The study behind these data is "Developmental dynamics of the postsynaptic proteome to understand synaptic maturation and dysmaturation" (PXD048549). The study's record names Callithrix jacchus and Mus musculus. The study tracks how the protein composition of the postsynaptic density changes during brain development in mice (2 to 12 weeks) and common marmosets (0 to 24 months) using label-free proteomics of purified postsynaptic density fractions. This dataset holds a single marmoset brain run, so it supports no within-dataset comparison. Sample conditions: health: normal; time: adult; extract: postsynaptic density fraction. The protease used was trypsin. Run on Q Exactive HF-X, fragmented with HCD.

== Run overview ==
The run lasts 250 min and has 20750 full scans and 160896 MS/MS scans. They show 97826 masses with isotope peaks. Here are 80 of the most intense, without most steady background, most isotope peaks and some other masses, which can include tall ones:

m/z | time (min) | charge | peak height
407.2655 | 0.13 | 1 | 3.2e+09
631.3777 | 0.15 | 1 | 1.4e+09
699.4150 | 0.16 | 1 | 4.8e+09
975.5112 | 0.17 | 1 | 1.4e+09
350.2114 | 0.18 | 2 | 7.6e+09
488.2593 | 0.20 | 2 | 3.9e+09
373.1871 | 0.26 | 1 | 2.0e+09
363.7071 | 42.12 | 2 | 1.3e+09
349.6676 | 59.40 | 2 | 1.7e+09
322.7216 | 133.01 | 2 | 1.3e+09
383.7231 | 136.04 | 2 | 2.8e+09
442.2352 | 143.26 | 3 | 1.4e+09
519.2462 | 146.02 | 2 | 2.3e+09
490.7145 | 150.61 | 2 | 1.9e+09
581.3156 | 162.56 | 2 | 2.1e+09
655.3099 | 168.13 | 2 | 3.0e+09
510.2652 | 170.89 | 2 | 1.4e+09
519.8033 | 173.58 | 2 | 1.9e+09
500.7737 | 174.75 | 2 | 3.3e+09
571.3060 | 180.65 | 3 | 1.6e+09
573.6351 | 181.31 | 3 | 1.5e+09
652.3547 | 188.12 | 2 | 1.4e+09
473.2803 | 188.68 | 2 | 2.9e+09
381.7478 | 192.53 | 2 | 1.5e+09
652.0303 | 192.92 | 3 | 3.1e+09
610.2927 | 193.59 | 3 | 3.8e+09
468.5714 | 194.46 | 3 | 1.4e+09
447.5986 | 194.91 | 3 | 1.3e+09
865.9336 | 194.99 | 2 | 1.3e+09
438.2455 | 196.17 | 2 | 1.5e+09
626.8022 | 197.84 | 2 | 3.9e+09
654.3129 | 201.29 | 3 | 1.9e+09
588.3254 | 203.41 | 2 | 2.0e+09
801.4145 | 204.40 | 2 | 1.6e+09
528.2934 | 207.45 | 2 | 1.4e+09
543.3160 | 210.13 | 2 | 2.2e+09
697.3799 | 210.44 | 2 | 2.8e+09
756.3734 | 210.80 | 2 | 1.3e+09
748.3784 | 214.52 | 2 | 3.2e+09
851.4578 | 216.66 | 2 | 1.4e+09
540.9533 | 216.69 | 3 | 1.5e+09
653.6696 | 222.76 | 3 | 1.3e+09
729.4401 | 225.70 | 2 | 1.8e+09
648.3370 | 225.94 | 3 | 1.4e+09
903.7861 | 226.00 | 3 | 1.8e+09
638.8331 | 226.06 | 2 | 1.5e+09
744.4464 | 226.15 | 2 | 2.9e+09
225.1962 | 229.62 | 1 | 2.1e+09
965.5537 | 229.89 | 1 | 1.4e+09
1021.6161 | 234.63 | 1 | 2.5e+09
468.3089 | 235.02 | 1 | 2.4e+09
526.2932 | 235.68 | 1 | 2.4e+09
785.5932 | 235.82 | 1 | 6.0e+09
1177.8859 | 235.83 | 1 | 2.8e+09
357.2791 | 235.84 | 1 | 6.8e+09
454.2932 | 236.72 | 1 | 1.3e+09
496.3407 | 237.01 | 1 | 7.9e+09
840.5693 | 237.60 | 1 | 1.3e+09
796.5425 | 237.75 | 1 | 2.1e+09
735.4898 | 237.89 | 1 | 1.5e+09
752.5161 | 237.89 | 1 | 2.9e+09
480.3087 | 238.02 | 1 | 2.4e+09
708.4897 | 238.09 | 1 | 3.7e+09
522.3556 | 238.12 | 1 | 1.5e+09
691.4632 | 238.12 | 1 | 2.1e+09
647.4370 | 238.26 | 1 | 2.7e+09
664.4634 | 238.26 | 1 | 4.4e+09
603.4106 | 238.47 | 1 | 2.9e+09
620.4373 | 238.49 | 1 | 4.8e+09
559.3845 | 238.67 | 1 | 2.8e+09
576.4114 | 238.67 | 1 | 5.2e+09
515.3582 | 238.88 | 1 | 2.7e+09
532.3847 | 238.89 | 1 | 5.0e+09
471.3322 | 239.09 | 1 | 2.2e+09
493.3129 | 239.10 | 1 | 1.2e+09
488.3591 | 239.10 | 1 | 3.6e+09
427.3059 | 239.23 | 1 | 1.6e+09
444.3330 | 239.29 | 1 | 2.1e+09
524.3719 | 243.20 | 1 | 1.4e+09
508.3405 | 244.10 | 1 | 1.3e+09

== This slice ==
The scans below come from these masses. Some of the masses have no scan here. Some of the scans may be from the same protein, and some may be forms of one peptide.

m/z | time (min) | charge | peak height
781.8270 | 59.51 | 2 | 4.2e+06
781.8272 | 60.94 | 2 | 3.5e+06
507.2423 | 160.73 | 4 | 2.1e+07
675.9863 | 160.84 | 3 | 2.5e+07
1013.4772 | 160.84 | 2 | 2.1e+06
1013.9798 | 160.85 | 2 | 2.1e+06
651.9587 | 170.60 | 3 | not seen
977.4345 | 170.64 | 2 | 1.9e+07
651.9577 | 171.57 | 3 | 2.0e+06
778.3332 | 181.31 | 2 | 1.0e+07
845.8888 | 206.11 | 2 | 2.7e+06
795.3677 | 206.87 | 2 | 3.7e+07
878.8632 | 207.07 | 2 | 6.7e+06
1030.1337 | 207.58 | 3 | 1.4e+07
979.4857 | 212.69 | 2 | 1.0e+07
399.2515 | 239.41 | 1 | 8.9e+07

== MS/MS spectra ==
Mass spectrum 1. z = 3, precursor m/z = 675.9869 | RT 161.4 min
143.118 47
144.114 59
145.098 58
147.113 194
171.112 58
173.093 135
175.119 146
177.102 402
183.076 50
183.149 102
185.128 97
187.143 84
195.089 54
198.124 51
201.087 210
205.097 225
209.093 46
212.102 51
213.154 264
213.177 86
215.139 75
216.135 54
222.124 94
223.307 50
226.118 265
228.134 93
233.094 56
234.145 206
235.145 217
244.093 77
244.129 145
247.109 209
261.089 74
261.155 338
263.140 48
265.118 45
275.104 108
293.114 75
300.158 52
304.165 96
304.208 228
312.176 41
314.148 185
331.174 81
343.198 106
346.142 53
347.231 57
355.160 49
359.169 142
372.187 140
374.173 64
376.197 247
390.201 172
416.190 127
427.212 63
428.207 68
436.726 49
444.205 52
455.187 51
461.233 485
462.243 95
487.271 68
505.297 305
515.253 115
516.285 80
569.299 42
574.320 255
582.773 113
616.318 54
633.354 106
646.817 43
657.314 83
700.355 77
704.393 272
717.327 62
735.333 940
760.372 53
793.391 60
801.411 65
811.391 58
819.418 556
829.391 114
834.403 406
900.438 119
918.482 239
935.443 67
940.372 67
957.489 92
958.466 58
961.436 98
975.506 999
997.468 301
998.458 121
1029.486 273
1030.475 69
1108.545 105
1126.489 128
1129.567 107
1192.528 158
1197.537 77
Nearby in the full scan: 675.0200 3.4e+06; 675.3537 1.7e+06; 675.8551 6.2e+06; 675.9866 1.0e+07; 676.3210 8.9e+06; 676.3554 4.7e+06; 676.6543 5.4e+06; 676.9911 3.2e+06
Call: KVDKNDEAEYVC(+58.01)IAENK
Certainty: 99%
Close rivals: none found
Protein: Neural cell adhesion molecule 1 (NCAM1, U3FX68)
Annotation:
147.113,y1
244.129,y2-NH3
261.155,y2
343.198,b3
346.142,int C(+58.01)IA
359.169,y6-H2O++
372.187,y3-H2O
374.173,int VC(+58.01)I
390.201,y3
444.205,y4-NH3
461.233,y4
515.253,b9++
574.320,y5
700.355,b6
717.327,y6-H2O
735.333,y6
801.411,a7
811.391,b7-H2O
829.391,b7
834.403,y7
900.438,b8
997.468,y8
1029.486,b9
1126.489,y9
1192.528,b10
1197.537,y10

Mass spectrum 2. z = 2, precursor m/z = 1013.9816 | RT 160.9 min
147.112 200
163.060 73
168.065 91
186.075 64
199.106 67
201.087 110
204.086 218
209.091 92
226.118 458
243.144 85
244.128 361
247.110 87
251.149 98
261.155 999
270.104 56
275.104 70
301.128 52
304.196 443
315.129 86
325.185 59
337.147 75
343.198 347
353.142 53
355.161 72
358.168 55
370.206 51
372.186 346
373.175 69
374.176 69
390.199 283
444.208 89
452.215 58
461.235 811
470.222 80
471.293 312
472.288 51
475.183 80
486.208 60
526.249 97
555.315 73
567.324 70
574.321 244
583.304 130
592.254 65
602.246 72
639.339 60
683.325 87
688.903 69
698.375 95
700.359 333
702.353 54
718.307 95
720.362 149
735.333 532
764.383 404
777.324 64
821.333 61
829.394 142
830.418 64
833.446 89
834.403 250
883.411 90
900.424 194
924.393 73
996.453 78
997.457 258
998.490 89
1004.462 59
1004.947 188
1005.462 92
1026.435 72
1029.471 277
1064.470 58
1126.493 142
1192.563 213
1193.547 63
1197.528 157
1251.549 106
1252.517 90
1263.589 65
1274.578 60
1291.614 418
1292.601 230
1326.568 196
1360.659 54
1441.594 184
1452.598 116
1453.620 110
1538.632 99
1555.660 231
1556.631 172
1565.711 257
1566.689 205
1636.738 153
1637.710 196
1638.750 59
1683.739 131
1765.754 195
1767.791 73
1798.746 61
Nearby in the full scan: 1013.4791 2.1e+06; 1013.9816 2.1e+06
Call: KVDKNDEAEYVC(+58.01)IAENK isolated at M+1
Certainty: 99%
Close rivals: none found
Protein: Neural cell adhesion molecule 1 (NCAM1, U3FX68)
Annotation:
147.112,y1
201.087,int EA
243.144,y2-H2O
244.128,y2-NH3
247.110,int C(+58.01)I-CO
261.155,y2
275.104,int C(+58.01)I
315.129,int AEN
325.185,b3-H2O
343.198,b3
372.186,y3-H2O
373.175,y3-NH3
374.176,int VC(+58.01)I
390.199,y3
444.208,y4-NH3
461.235,y4
471.293,b4
475.183,int C(+58.01)IAE
567.324,b5-H2O
574.321,y5
683.325,b6-NH3
700.359,b6
718.307,y6-NH3
735.333,y6
829.394,b7
834.403,y7
883.411,b15++
997.457,y8
1004.462,precursor-H2O++
1004.947,precursor-NH3++
1029.471,b9
1126.493,y9
1192.563,b10
1197.528,y10
1274.578,b11-NH3
1291.614,b11
1326.568,y11
1441.594,y12
1538.632,y13-NH3
1555.660,y13
1565.711,b13
1636.738,b14
1683.739,y14
1798.746,y15

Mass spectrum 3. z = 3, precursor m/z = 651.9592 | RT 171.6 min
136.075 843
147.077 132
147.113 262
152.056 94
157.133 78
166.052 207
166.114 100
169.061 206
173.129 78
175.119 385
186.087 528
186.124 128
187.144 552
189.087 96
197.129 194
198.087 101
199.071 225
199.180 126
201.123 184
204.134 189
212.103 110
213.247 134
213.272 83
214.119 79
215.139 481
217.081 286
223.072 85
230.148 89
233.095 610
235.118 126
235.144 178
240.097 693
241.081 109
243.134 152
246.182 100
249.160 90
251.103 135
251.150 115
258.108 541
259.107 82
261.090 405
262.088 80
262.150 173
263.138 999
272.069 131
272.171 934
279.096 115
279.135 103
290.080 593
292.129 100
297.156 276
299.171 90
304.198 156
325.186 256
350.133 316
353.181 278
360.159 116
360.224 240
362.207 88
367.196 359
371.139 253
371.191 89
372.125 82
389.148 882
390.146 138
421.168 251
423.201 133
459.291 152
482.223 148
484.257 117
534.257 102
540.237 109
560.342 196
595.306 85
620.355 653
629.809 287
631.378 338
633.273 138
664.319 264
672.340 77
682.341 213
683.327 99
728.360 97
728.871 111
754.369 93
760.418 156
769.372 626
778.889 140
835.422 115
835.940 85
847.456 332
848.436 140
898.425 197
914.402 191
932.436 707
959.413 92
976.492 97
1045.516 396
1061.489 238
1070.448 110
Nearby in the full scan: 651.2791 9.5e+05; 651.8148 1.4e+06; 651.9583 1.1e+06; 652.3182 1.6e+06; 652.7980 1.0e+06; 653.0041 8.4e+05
Call: C(+58.01)VVTDEEGSESEATVNVK
Certainty: 90%
Close rivals: none found
Protein: Neural cell adhesion molecule 1 (NCAM1, U3FX68)
Annotation:
147.113,y1
230.148,y4++
233.095,a2
246.182,y2
261.090,b2
360.159,b3
360.224,y3
459.291,y4
560.342,y5
631.378,y6
760.418,y7
847.456,y8
976.492,y9
1045.516,y10-H2O
Likely also present: EQIYSSLDYGK (2+), giving y2 204.134, b2 258.108, y3 367.196, b3 371.191, y4 482.223, b4 534.257, y5 595.306, y6 682.341, y7 769.372, y8 932.436

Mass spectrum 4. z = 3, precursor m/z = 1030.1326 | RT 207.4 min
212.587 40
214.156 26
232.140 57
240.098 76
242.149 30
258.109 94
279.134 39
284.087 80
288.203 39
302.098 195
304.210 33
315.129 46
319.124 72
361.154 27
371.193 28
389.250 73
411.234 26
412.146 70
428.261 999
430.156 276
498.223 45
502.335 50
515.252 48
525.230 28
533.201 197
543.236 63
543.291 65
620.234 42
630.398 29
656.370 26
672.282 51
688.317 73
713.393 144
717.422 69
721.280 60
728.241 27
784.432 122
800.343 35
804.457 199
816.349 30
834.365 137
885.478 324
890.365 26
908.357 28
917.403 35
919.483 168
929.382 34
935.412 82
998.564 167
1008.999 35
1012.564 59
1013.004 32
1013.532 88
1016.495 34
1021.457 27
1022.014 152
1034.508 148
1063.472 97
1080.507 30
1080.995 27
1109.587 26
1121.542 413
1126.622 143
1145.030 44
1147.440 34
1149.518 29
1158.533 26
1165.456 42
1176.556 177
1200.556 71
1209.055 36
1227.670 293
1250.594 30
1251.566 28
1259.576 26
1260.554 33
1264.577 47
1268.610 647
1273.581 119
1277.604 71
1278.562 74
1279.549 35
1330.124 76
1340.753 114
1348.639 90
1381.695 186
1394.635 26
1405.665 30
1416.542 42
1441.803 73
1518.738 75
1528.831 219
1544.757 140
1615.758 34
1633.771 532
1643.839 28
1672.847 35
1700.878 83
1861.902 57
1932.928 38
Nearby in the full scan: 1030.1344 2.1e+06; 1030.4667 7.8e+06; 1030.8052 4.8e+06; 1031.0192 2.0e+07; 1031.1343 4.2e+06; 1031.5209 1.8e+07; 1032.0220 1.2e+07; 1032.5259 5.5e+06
Call: DGEQIEQEEDNEKYIFSDDSSQLTIR
Certainty: 99%
Close rivals: none found
Protein: Neural cell adhesion molecule 1 (NCAM1, U3FX68)
Annotation:
284.087,b3-H2O
288.203,y2
302.098,b3
315.129,int GEQ
371.193,int EQI
389.250,y3
412.146,b4-H2O
430.156,b4
502.335,y4
525.230,b5-H2O
543.236,b5
630.398,y5
672.282,b6
717.422,y6
800.343,b7
804.457,y7
919.483,y8
929.382,b8
1016.495,y9-H2O
1034.508,y9
1080.507,y18++
1121.542,y10
1145.030,y19++
1200.556,y20-NH3++
1209.055,y20++
1250.594,y11-H2O
1264.577,y21-H2O++
1268.610,y11
1273.581,y21++
1330.124,y22++
1381.695,y12
1416.542,b12
1544.757,y13
1672.847,y14

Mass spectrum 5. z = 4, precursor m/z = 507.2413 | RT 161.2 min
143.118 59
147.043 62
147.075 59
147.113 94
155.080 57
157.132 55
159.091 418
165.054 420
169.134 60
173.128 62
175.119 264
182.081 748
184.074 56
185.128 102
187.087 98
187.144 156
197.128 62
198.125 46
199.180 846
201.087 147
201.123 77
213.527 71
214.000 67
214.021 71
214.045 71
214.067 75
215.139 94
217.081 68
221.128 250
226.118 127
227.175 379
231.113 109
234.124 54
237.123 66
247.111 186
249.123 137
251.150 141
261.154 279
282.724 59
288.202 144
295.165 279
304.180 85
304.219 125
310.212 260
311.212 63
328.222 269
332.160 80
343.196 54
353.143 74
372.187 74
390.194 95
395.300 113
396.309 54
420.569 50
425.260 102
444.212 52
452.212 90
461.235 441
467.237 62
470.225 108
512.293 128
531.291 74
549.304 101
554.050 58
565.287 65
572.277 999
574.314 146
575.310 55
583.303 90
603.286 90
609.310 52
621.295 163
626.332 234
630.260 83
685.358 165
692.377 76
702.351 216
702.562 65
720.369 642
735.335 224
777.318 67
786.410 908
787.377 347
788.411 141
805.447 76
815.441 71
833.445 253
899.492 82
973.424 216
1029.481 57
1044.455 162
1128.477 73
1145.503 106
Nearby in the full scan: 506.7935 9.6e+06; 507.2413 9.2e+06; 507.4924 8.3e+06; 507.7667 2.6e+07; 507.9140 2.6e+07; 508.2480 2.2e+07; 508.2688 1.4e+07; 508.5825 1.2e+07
Same neutral mass as scan 1, in a different charge state and at about the same time. Shared peaks include that scan's b3, b9, y1, y2, y3, y4, y5 and y6.
Call: KVDKNDEAEYVC(+58.01)IAENK
Certainty: 90%
Close rivals: none found
Protein: Neural cell adhesion molecule 1 (NCAM1, U3FX68)
Annotation:
147.113,y1
187.087,y3-NH3++
234.124,b6+++
261.154,y2
343.196,b3
372.187,y3-H2O
390.194,y3
444.212,y4-NH3
461.235,y4
574.314,y5
735.335,y6
1029.481,b9
Likely also present: KTFTAWC(+58.01)NSHLR (3+), giving y1 175.119, y2 288.202, y3 425.260, y4 512.293, b5 549.304, y5 626.332, y7 973.424, y9 1145.503

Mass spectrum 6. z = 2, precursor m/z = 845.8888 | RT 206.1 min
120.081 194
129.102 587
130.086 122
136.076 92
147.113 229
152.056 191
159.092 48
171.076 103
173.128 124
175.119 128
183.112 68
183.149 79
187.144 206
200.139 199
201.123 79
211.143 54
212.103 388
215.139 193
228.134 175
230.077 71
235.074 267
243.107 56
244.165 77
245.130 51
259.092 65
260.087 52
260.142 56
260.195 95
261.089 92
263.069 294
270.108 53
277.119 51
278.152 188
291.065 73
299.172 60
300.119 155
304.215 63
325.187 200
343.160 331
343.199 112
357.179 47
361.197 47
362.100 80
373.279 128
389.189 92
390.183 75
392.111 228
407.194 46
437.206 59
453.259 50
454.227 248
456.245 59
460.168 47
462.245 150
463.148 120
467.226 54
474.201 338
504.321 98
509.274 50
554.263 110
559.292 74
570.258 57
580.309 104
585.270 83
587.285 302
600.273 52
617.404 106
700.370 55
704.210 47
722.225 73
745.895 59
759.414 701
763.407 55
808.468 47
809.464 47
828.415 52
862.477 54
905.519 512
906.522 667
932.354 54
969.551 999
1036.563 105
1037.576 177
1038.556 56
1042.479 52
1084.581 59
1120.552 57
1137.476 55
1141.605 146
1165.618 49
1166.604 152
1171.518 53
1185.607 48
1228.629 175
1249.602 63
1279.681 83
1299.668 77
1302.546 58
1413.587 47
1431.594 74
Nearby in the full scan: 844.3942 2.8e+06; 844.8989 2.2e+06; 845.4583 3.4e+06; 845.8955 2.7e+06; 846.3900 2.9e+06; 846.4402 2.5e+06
Call: TC(+58.01)EASGDPIPSITWR
Certainty: 99%
Close rivals: none found
Protein: Neural cell adhesion molecule 1 (NCAM1, U3FX68)
Annotation:
159.092,imm W
175.119,y1
235.074,a2
260.087,int SGD
263.069,b2
270.108,int GDP
361.197,y2
362.100,int C(+58.01)EA
392.111,b3
462.245,y3
463.148,b4
704.210,b7-H2O
722.225,b7
759.414,y6
932.354,b9
969.551,y8
1084.581,y9
1141.605,y10
1228.629,y11
1299.668,y12

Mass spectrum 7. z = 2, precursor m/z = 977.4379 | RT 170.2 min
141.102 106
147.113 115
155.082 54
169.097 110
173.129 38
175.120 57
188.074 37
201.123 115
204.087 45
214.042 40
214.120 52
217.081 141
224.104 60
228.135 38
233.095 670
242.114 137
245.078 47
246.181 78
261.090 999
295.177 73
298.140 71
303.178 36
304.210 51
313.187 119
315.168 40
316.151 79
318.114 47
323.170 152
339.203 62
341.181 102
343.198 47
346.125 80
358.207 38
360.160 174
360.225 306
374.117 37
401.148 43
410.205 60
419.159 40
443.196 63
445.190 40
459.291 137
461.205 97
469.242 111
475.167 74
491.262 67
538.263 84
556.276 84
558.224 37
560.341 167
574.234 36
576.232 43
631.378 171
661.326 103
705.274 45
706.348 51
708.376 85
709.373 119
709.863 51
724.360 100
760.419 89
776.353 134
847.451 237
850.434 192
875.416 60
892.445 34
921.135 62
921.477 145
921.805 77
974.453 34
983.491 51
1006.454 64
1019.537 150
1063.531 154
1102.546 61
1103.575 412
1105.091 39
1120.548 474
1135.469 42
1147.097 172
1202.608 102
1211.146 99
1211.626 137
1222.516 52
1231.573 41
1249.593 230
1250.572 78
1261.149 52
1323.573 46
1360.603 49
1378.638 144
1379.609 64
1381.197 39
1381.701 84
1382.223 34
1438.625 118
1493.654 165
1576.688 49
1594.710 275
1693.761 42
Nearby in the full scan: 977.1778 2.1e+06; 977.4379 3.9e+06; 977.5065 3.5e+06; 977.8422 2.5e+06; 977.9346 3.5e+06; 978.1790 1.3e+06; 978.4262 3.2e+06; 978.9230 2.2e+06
The same neutral mass as scan 3, in a different charge state. Recurring here: scan 3's y1, y2, y3, y4, y5, y6, y7 and y8.
Call: C(+58.01)VVTDEEGSESEATVNVK
Certainty: 99%
Close rivals: none found
Protein: Neural cell adhesion molecule 1 (NCAM1, U3FX68)
Annotation:
147.113,y1
173.129,int VT-CO
201.123,int VT
214.120,int VN
217.081,int TD
233.095,a2
245.078,int DE
246.181,y2
261.090,b2
298.140,int VTD-H2O
313.187,int VNV
315.168,int TVN
316.151,int VTD
343.198,y3-NH3
346.125,int TDE
360.160,b3
360.225,y3
374.117,int DEE
443.196,b4-H2O
445.190,int VTDE
459.291,y4
461.205,b4
475.167,int TDEE
558.224,b5-H2O
560.341,y5
576.232,b5
631.378,y6
705.274,b6
760.419,y7
847.451,y8
1063.531,y10
1102.546,y11-H2O
1120.548,y11
1231.573,y12-H2O
1249.593,y12
1378.638,y13
1493.654,y14
1576.688,y15-H2O
1594.710,y15
1693.761,y16

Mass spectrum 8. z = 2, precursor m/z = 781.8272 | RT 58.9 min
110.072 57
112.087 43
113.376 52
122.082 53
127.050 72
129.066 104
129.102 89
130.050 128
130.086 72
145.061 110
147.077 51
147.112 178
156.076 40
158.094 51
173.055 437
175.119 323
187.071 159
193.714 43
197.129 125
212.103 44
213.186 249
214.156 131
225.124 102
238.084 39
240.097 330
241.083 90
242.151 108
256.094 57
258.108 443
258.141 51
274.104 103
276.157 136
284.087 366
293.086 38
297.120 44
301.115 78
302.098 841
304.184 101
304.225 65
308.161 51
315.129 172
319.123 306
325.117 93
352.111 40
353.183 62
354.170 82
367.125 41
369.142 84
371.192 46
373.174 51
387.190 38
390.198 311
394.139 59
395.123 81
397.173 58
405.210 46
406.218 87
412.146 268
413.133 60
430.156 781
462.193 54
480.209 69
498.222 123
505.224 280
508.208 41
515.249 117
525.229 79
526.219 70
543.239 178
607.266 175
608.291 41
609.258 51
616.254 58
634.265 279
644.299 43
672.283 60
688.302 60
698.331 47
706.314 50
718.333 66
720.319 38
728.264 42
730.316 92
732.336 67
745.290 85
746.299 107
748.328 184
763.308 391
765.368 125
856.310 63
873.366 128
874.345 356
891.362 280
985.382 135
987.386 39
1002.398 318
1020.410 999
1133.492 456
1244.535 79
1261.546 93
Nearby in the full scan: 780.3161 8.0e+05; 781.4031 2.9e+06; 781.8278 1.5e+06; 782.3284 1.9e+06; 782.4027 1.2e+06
Against scan 4, the neutral mass is about 1525.74 Da lighter. Shared peaks include that scan's b3, b4, b5 and b6. Shifted by that mass: that scan's y14 to 147.112 (y1 here).
Call: DGEQIEQEEDNEK
Certainty: 99%
Close rivals: none found
Protein: Neural cell adhesion molecule 1 (NCAM1, U3FX68)
Annotation:
129.102,y1-H2O
130.086,y1-NH3
145.061,a2
147.112,y1
173.055,b2
187.071,int GE
214.156,int QI-CO
240.097,int EQ-H2O
242.151,int QI
258.108,int EQ
258.141,y2-H2O
274.104,a3
276.157,y2
284.087,b3-H2O
297.120,int GEQ-H2O
302.098,b3
315.129,int GEQ
353.183,int EQI-H2O
371.192,int EQI
373.174,y3-NH3
390.198,y3
412.146,b4-H2O
413.133,b4-NH3
430.156,b4
505.224,y4
525.229,b5-H2O
543.239,b5
616.254,y5-H2O
634.265,y5
672.283,b6
763.308,y6
874.345,y7-NH3
891.362,y7
1002.398,y8-H2O
1020.410,y8
1133.492,y9
1244.535,y10-NH3
1261.546,y10

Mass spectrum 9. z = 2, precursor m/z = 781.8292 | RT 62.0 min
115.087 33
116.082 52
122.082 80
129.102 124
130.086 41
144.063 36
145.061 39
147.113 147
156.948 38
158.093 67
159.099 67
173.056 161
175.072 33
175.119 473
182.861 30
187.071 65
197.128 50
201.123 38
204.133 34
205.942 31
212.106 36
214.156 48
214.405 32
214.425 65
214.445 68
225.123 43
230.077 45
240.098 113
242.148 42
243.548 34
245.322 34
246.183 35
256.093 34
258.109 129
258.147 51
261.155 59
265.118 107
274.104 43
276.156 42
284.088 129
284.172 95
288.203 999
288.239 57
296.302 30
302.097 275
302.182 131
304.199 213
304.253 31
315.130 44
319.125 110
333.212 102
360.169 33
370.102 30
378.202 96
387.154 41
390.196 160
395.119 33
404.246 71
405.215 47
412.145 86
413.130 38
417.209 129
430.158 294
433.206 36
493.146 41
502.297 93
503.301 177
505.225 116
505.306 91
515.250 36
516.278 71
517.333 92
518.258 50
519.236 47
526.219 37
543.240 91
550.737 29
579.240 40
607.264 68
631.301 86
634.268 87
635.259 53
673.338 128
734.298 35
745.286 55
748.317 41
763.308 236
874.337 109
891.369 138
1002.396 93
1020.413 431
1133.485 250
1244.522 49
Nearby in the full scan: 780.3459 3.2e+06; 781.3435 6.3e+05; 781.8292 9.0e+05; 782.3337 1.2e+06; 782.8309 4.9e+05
Same precursor as scan 8, but 3 min later. The peaks in common include scan 8's y2, y3, y4, y5, y6, y7, y8 and y9.
Call: DGEQIEQEEDNEK
Certainty: 99%
Close rivals: none found
Protein: Neural cell adhesion molecule 1 (NCAM1, U3FX68)
Annotation:
129.102,y1-H2O
130.086,y1-NH3
145.061,a2
147.113,y1
173.056,b2
258.147,y2-H2O
274.104,a3
276.156,y2
284.088,b3-H2O
302.097,b3
315.130,int GEQ
387.154,int EQE
390.196,y3
412.145,b4-H2O
413.130,b4-NH3
430.158,b4
505.225,y4
526.219,b5-NH3
543.240,b5
634.268,y5
763.308,y6
874.337,y7-NH3
891.369,y7
1002.396,y8-H2O
1020.413,y8
1133.485,y9
1244.522,y10-NH3

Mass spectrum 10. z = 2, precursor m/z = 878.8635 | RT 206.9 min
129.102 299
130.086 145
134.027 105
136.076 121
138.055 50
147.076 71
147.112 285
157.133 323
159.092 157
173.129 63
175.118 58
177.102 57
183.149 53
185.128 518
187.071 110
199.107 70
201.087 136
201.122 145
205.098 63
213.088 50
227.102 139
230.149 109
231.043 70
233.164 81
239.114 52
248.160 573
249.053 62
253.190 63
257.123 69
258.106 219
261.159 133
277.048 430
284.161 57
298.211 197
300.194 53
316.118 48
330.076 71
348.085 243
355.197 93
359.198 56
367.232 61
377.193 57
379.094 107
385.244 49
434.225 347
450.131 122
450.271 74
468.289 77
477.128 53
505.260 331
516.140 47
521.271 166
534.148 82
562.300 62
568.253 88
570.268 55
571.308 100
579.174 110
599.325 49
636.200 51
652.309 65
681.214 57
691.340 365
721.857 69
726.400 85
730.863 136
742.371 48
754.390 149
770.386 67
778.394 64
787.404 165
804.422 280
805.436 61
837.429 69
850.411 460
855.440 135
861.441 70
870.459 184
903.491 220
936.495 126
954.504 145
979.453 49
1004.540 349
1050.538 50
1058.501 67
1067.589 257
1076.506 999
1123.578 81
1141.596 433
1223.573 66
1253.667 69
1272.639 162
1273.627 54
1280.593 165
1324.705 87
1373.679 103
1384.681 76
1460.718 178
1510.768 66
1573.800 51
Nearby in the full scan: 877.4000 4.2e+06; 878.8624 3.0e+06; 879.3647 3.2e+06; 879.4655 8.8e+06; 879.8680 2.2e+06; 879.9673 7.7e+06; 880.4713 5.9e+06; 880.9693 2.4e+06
Call: C(+58.01)DAEGFPEPTMSWTK
Certainty: 99%
Close rivals: none found
Protein: Neural cell adhesion molecule 1 (NCAM1, U3FX68)
Annotation:
129.102,y1-H2O
130.086,y1-NH3
134.027,a1
147.112,y1
159.092,imm W
230.149,y2-H2O
248.160,y2
249.053,a2
258.106,int AEG
277.048,b2
330.076,b3-H2O
348.085,b3
477.128,b4
516.140,b5-H2O
521.271,y4
534.148,b5
652.309,y5
681.214,b6
850.411,y7
979.453,y8
1058.501,y9-H2O
1076.506,y9
1223.573,y10
1280.593,y11

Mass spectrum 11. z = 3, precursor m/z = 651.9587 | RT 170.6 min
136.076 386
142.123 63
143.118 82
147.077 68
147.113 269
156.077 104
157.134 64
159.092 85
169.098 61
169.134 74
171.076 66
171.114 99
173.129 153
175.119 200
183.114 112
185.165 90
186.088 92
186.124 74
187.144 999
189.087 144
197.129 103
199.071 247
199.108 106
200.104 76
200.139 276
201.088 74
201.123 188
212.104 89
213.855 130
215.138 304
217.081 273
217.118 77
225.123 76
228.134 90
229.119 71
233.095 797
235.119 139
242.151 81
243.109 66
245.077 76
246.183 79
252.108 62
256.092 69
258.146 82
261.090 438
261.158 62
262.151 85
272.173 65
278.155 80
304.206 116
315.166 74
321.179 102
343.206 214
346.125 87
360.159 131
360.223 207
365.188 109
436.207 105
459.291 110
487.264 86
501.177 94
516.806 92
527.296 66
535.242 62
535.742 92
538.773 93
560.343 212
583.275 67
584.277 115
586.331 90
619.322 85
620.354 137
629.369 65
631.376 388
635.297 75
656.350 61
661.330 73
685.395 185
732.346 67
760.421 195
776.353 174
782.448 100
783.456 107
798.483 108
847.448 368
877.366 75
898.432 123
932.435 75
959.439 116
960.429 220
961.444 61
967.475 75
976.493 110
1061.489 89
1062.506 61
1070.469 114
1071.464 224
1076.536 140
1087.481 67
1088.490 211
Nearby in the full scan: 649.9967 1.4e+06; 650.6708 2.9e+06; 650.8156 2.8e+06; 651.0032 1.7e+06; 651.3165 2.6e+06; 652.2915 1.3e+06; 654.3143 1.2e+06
Same precursor as scan 3. Shared peaks include scan 3's y2, y3, y4, y5, y6, y7, y8 and y9.
Call: C(+58.01)VVTDEEGSESEATVNVK
Certainty: 99%
Close rivals: none found
Protein: Neural cell adhesion molecule 1 (NCAM1, U3FX68)
Annotation:
147.113,y1
233.095,a2
246.183,y2
261.090,b2
315.166,int TVN
346.125,int TDE
360.159,b3
360.223,y3
459.291,y4
560.343,y5
631.376,y6
760.421,y7
847.448,y8
976.493,y9

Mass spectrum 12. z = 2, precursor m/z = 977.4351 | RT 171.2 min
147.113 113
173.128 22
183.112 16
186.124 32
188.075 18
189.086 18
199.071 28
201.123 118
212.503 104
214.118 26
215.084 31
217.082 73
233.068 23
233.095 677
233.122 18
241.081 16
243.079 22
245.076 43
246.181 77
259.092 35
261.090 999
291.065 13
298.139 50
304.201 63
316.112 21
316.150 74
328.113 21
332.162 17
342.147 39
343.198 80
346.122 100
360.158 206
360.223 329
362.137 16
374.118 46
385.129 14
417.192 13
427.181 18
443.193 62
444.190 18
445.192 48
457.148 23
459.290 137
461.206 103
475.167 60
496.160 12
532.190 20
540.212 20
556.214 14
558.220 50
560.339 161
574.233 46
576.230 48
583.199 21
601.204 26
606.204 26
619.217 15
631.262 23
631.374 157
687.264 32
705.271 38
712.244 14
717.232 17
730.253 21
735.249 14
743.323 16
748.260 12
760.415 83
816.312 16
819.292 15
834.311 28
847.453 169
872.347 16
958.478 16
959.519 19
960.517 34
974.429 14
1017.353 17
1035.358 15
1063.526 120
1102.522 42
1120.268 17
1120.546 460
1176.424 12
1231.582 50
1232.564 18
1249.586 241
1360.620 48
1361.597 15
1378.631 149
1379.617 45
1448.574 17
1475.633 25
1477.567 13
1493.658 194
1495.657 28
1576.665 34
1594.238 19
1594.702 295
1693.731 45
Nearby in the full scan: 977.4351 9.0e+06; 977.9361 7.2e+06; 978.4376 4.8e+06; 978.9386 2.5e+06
Same neutral mass as scan 3, in a different charge state and at about the same time. Shared peaks include scan 3's y1, y2, y3, y4, y5, y6, y7 and y8.
Call: C(+58.01)VVTDEEGSESEATVNVK
Certainty: 99%
Close rivals: none found
Protein: Neural cell adhesion molecule 1 (NCAM1, U3FX68)
Annotation:
147.113,y1
173.128,int VT-CO
183.112,int VT-H2O
186.124,int VN-CO
189.086,int TD-CO
199.071,int TD-H2O
201.123,int VT
214.118,int VN
217.082,int TD
233.095,a2
241.081,int EE-H2O
243.079,b2-H2O
245.076,int DE
246.181,y2
259.092,int EE
261.090,b2
298.139,int VTD-H2O
316.112,int EEG
316.150,int VTD
328.113,int TDE-H2O
332.162,a3
342.147,b3-H2O
343.198,y3-NH3
346.122,int TDE
360.158,b3
360.223,y3
374.118,int DEE
443.193,b4-H2O
445.192,int VTDE
459.290,y4
461.206,b4
475.167,int TDEE
558.220,b5-H2O
560.339,y5
576.230,b5
631.374,y6
687.264,b6-H2O
705.271,b6
760.415,y7
816.312,b7-H2O
834.311,b7
847.453,y8
958.478,y9-H2O
1063.526,y10
1120.546,y11
1176.424,b11-H2O
1231.582,y12-H2O
1232.564,y12-NH3
1249.586,y12
1360.620,y13-H2O
1361.597,y13-NH3
1378.631,y13
1475.633,y14-H2O
1477.567,b14-H2O
1493.658,y14
1594.702,y15

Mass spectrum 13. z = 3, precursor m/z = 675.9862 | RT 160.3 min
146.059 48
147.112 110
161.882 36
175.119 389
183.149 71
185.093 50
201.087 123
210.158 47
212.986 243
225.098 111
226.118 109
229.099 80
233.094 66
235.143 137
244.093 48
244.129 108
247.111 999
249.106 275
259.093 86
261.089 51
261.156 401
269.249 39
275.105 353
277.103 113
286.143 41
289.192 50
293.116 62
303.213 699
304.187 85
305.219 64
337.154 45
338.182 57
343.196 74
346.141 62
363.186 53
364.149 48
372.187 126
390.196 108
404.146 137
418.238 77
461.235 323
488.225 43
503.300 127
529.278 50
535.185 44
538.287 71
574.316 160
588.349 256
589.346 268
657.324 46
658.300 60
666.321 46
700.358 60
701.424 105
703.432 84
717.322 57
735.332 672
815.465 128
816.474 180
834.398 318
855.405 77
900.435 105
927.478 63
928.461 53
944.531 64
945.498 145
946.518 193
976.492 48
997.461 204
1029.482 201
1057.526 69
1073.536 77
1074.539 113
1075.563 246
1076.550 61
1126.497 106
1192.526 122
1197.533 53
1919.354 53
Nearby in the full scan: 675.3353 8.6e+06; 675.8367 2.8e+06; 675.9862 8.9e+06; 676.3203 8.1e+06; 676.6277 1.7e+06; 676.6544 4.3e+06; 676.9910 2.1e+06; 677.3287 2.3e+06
Same neutral mass as scan 5, at another charge. Recurring here: that scan's b3, b9, y1, y2, y3, y4, y5 and y6.
Call: KVDKNDEAEYVC(+58.01)IAENK
Certainty: 99%
Close rivals: none found
Protein: Neural cell adhesion molecule 1 (NCAM1, U3FX68)
Annotation:
147.112,y1
210.158,b2-H2O
244.129,y2-NH3
261.156,y2
343.196,b3
346.141,int C(+58.01)IA
364.149,int AEY
372.187,y3-H2O
390.196,y3
461.235,y4
574.316,y5
700.358,b6
717.322,y6-H2O
735.332,y6
834.398,y7
900.435,b8
997.461,y8
1029.482,b9
1126.497,y9
1192.526,b10
1197.533,y10

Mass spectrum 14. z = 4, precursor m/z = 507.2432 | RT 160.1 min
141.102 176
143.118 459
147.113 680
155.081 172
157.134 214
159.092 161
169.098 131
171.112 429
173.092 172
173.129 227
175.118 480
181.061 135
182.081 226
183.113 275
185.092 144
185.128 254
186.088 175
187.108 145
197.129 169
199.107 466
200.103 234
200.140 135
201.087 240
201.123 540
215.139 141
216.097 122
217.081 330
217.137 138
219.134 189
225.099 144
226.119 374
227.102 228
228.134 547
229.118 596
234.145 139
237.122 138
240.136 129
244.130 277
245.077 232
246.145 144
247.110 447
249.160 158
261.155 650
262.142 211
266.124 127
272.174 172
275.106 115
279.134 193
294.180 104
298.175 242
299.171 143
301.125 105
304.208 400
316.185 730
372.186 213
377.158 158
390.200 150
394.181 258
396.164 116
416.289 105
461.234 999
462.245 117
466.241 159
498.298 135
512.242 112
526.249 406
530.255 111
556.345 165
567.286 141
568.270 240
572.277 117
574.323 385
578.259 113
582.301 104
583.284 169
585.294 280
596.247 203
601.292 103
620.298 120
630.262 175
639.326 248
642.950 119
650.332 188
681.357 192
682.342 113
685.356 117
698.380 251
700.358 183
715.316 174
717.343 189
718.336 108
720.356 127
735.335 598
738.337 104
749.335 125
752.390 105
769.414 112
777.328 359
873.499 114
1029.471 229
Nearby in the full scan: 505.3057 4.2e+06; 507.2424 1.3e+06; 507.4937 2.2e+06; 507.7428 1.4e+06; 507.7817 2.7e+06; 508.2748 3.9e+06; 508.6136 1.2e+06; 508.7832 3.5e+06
Same neutral mass as scan 1, in a different charge state. Shared peaks include that scan's b6, b9, y1, y2, y3, y4, y5 and y6.
Call: KVDKNDEAEYVC(+58.01)IAENK
Certainty: 99%
Close rivals: none found
Protein: Neural cell adhesion molecule 1 (NCAM1, U3FX68)
Annotation:
147.113,y1
244.130,y2-NH3
261.155,y2
372.186,y3-H2O
390.200,y3
461.234,y4
574.323,y5
682.342,b6-H2O
700.358,b6
735.335,y6
1029.471,b9

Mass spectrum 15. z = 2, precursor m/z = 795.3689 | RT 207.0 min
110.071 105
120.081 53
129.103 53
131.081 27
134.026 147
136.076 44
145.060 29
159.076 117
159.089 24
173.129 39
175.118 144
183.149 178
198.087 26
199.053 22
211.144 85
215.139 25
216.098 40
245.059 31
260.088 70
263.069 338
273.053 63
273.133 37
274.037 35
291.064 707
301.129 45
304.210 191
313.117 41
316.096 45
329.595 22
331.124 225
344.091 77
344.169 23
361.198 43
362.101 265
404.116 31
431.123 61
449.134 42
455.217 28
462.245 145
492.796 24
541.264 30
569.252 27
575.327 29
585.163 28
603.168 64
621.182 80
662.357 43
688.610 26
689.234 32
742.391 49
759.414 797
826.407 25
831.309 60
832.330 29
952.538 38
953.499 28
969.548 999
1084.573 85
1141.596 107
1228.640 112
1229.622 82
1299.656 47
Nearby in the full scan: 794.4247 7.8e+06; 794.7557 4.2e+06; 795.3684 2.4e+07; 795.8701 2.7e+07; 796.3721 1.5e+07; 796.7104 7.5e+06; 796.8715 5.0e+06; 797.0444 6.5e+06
Against scan 6, the neutral mass is about 101.04 Da lighter. The peaks in common include scan 6's y2, y3, y6, y8, y9, y10, y11 and y12. Shifted by that mass: scan 6's b3 to 291.064 (b2 here), b4 to 362.101 (b3 here), b7 to 621.182 (b6 here), b9 to 831.309 (b8 here).
Call: C(+58.01)EASGDPIPSITWR
Certainty: 99%
Close rivals: none found
Protein: Neural cell adhesion molecule 1 (NCAM1, U3FX68)
Annotation:
131.081,int AS-CO
134.026,a1
145.060,int SG
159.076,int AS
159.089,imm W
175.118,y1
183.149,int PI-CO
198.087,int ASG-H2O
211.144,int PI
215.139,int IT
216.098,int ASG
260.088,int SGD
263.069,a2
273.053,b2-H2O
291.064,b2
331.124,int ASGD
344.091,b3-H2O
344.169,y2-NH3
361.198,y2
362.101,b3
431.123,b4-H2O
449.134,b4
462.245,y3
575.327,y4
603.168,b6-H2O
621.182,b6
662.357,y5
742.391,y6-NH3
759.414,y6
831.309,b8
969.548,y8
1084.573,y9
1141.596,y10
1228.640,y11
1299.656,y12

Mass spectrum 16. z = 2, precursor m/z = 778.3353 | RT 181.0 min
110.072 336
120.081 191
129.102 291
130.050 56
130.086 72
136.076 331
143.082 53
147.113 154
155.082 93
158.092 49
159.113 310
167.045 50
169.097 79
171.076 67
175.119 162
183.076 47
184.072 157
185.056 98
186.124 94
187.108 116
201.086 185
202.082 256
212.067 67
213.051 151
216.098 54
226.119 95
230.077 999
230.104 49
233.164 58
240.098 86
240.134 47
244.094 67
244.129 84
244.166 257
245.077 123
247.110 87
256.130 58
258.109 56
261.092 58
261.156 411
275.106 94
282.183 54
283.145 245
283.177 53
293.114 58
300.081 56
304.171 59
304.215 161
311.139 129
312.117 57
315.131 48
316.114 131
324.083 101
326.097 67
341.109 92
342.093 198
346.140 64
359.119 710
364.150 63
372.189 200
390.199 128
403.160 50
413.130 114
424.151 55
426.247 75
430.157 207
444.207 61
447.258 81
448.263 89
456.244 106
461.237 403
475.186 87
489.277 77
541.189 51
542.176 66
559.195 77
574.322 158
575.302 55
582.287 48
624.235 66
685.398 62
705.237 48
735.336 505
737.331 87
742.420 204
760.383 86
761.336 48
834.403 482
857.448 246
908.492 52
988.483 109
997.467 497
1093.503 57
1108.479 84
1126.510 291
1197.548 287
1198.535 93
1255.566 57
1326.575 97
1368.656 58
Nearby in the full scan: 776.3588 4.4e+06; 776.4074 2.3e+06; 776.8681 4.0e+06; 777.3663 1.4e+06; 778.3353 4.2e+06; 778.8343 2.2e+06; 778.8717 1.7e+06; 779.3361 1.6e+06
Compared with scan 5, this peptide measures about 470.28 Da lighter. Recurring here: that scan's y1, y2, y3, y4, y5 and y6. Moved by the same mass: that scan's b9 to 559.195 (b5 here).
Call: NDEAEYVC(+58.01)IAENK
Certainty: 99%
Close rivals: none found
Protein: Neural cell adhesion molecule 1 (NCAM1, U3FX68)
Annotation:
129.102,y1-H2O
130.086,y1-NH3
136.076,imm Y
147.113,y1
183.076,int EA-H2O
201.086,int EA
202.082,a2
212.067,b2-H2O
213.051,b2-NH3
216.098,int EN-CO
230.077,b2
244.094,int EN
244.129,y2-NH3
245.077,int DE
247.110,int C(+58.01)I-CO
261.092,int VC(+58.01)
261.156,y2
275.106,int C(+58.01)I
293.114,int EY
315.131,int AEN
316.114,int DEA
341.109,b3-H2O
342.093,b3-NH3
346.140,int AEY-H2O
359.119,b3
364.150,int AEY
372.189,y3-H2O
390.199,y3
413.130,b4-NH3
424.151,int YVC(+58.01)
430.157,b4
444.207,y4-NH3
461.237,y4
475.186,int C(+58.01)IAE
541.189,b5-H2O
542.176,b5-NH3
559.195,b5
574.322,y5
705.237,b6-NH3
735.336,y6
834.403,y7
997.467,y8
1126.510,y9
1197.548,y10

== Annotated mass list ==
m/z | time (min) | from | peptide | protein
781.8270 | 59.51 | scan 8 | DGEQIEQEEDNEK | NCAM1
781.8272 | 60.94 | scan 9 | DGEQIEQEEDNEK | NCAM1
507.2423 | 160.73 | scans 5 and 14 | KVDKNDEAEYVC(+58.01)IAENK | NCAM1
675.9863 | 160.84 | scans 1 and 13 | KVDKNDEAEYVC(+58.01)IAENK | NCAM1
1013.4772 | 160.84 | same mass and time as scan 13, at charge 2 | KVDKNDEAEYVC(+58.01)IAENK | NCAM1
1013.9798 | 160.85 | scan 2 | KVDKNDEAEYVC(+58.01)IAENK isolated at M+1 | NCAM1
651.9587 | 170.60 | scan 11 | C(+58.01)VVTDEEGSESEATVNVK | NCAM1
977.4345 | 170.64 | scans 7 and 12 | C(+58.01)VVTDEEGSESEATVNVK | NCAM1
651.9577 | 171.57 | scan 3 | C(+58.01)VVTDEEGSESEATVNVK | NCAM1
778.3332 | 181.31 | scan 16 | NDEAEYVC(+58.01)IAENK | NCAM1
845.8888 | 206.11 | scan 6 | TC(+58.01)EASGDPIPSITWR | NCAM1
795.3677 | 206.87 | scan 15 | C(+58.01)EASGDPIPSITWR | NCAM1
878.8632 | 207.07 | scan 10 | C(+58.01)DAEGFPEPTMSWTK | NCAM1
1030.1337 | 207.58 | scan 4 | DGEQIEQEEDNEKYIFSDDSSQLTIR | NCAM1
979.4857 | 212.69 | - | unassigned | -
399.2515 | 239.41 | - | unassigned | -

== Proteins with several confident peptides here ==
- Scans 1, 2, 3, 4, 5, 6, 7, 8, 9, 10, 11, 12, 13, 14, 15 and 16: 8 peptides of Neural cell adhesion molecule 1 (NCAM1, U3FX68). These scans cover residues 96-113, 235-292 and 328-342 of its 857 residues.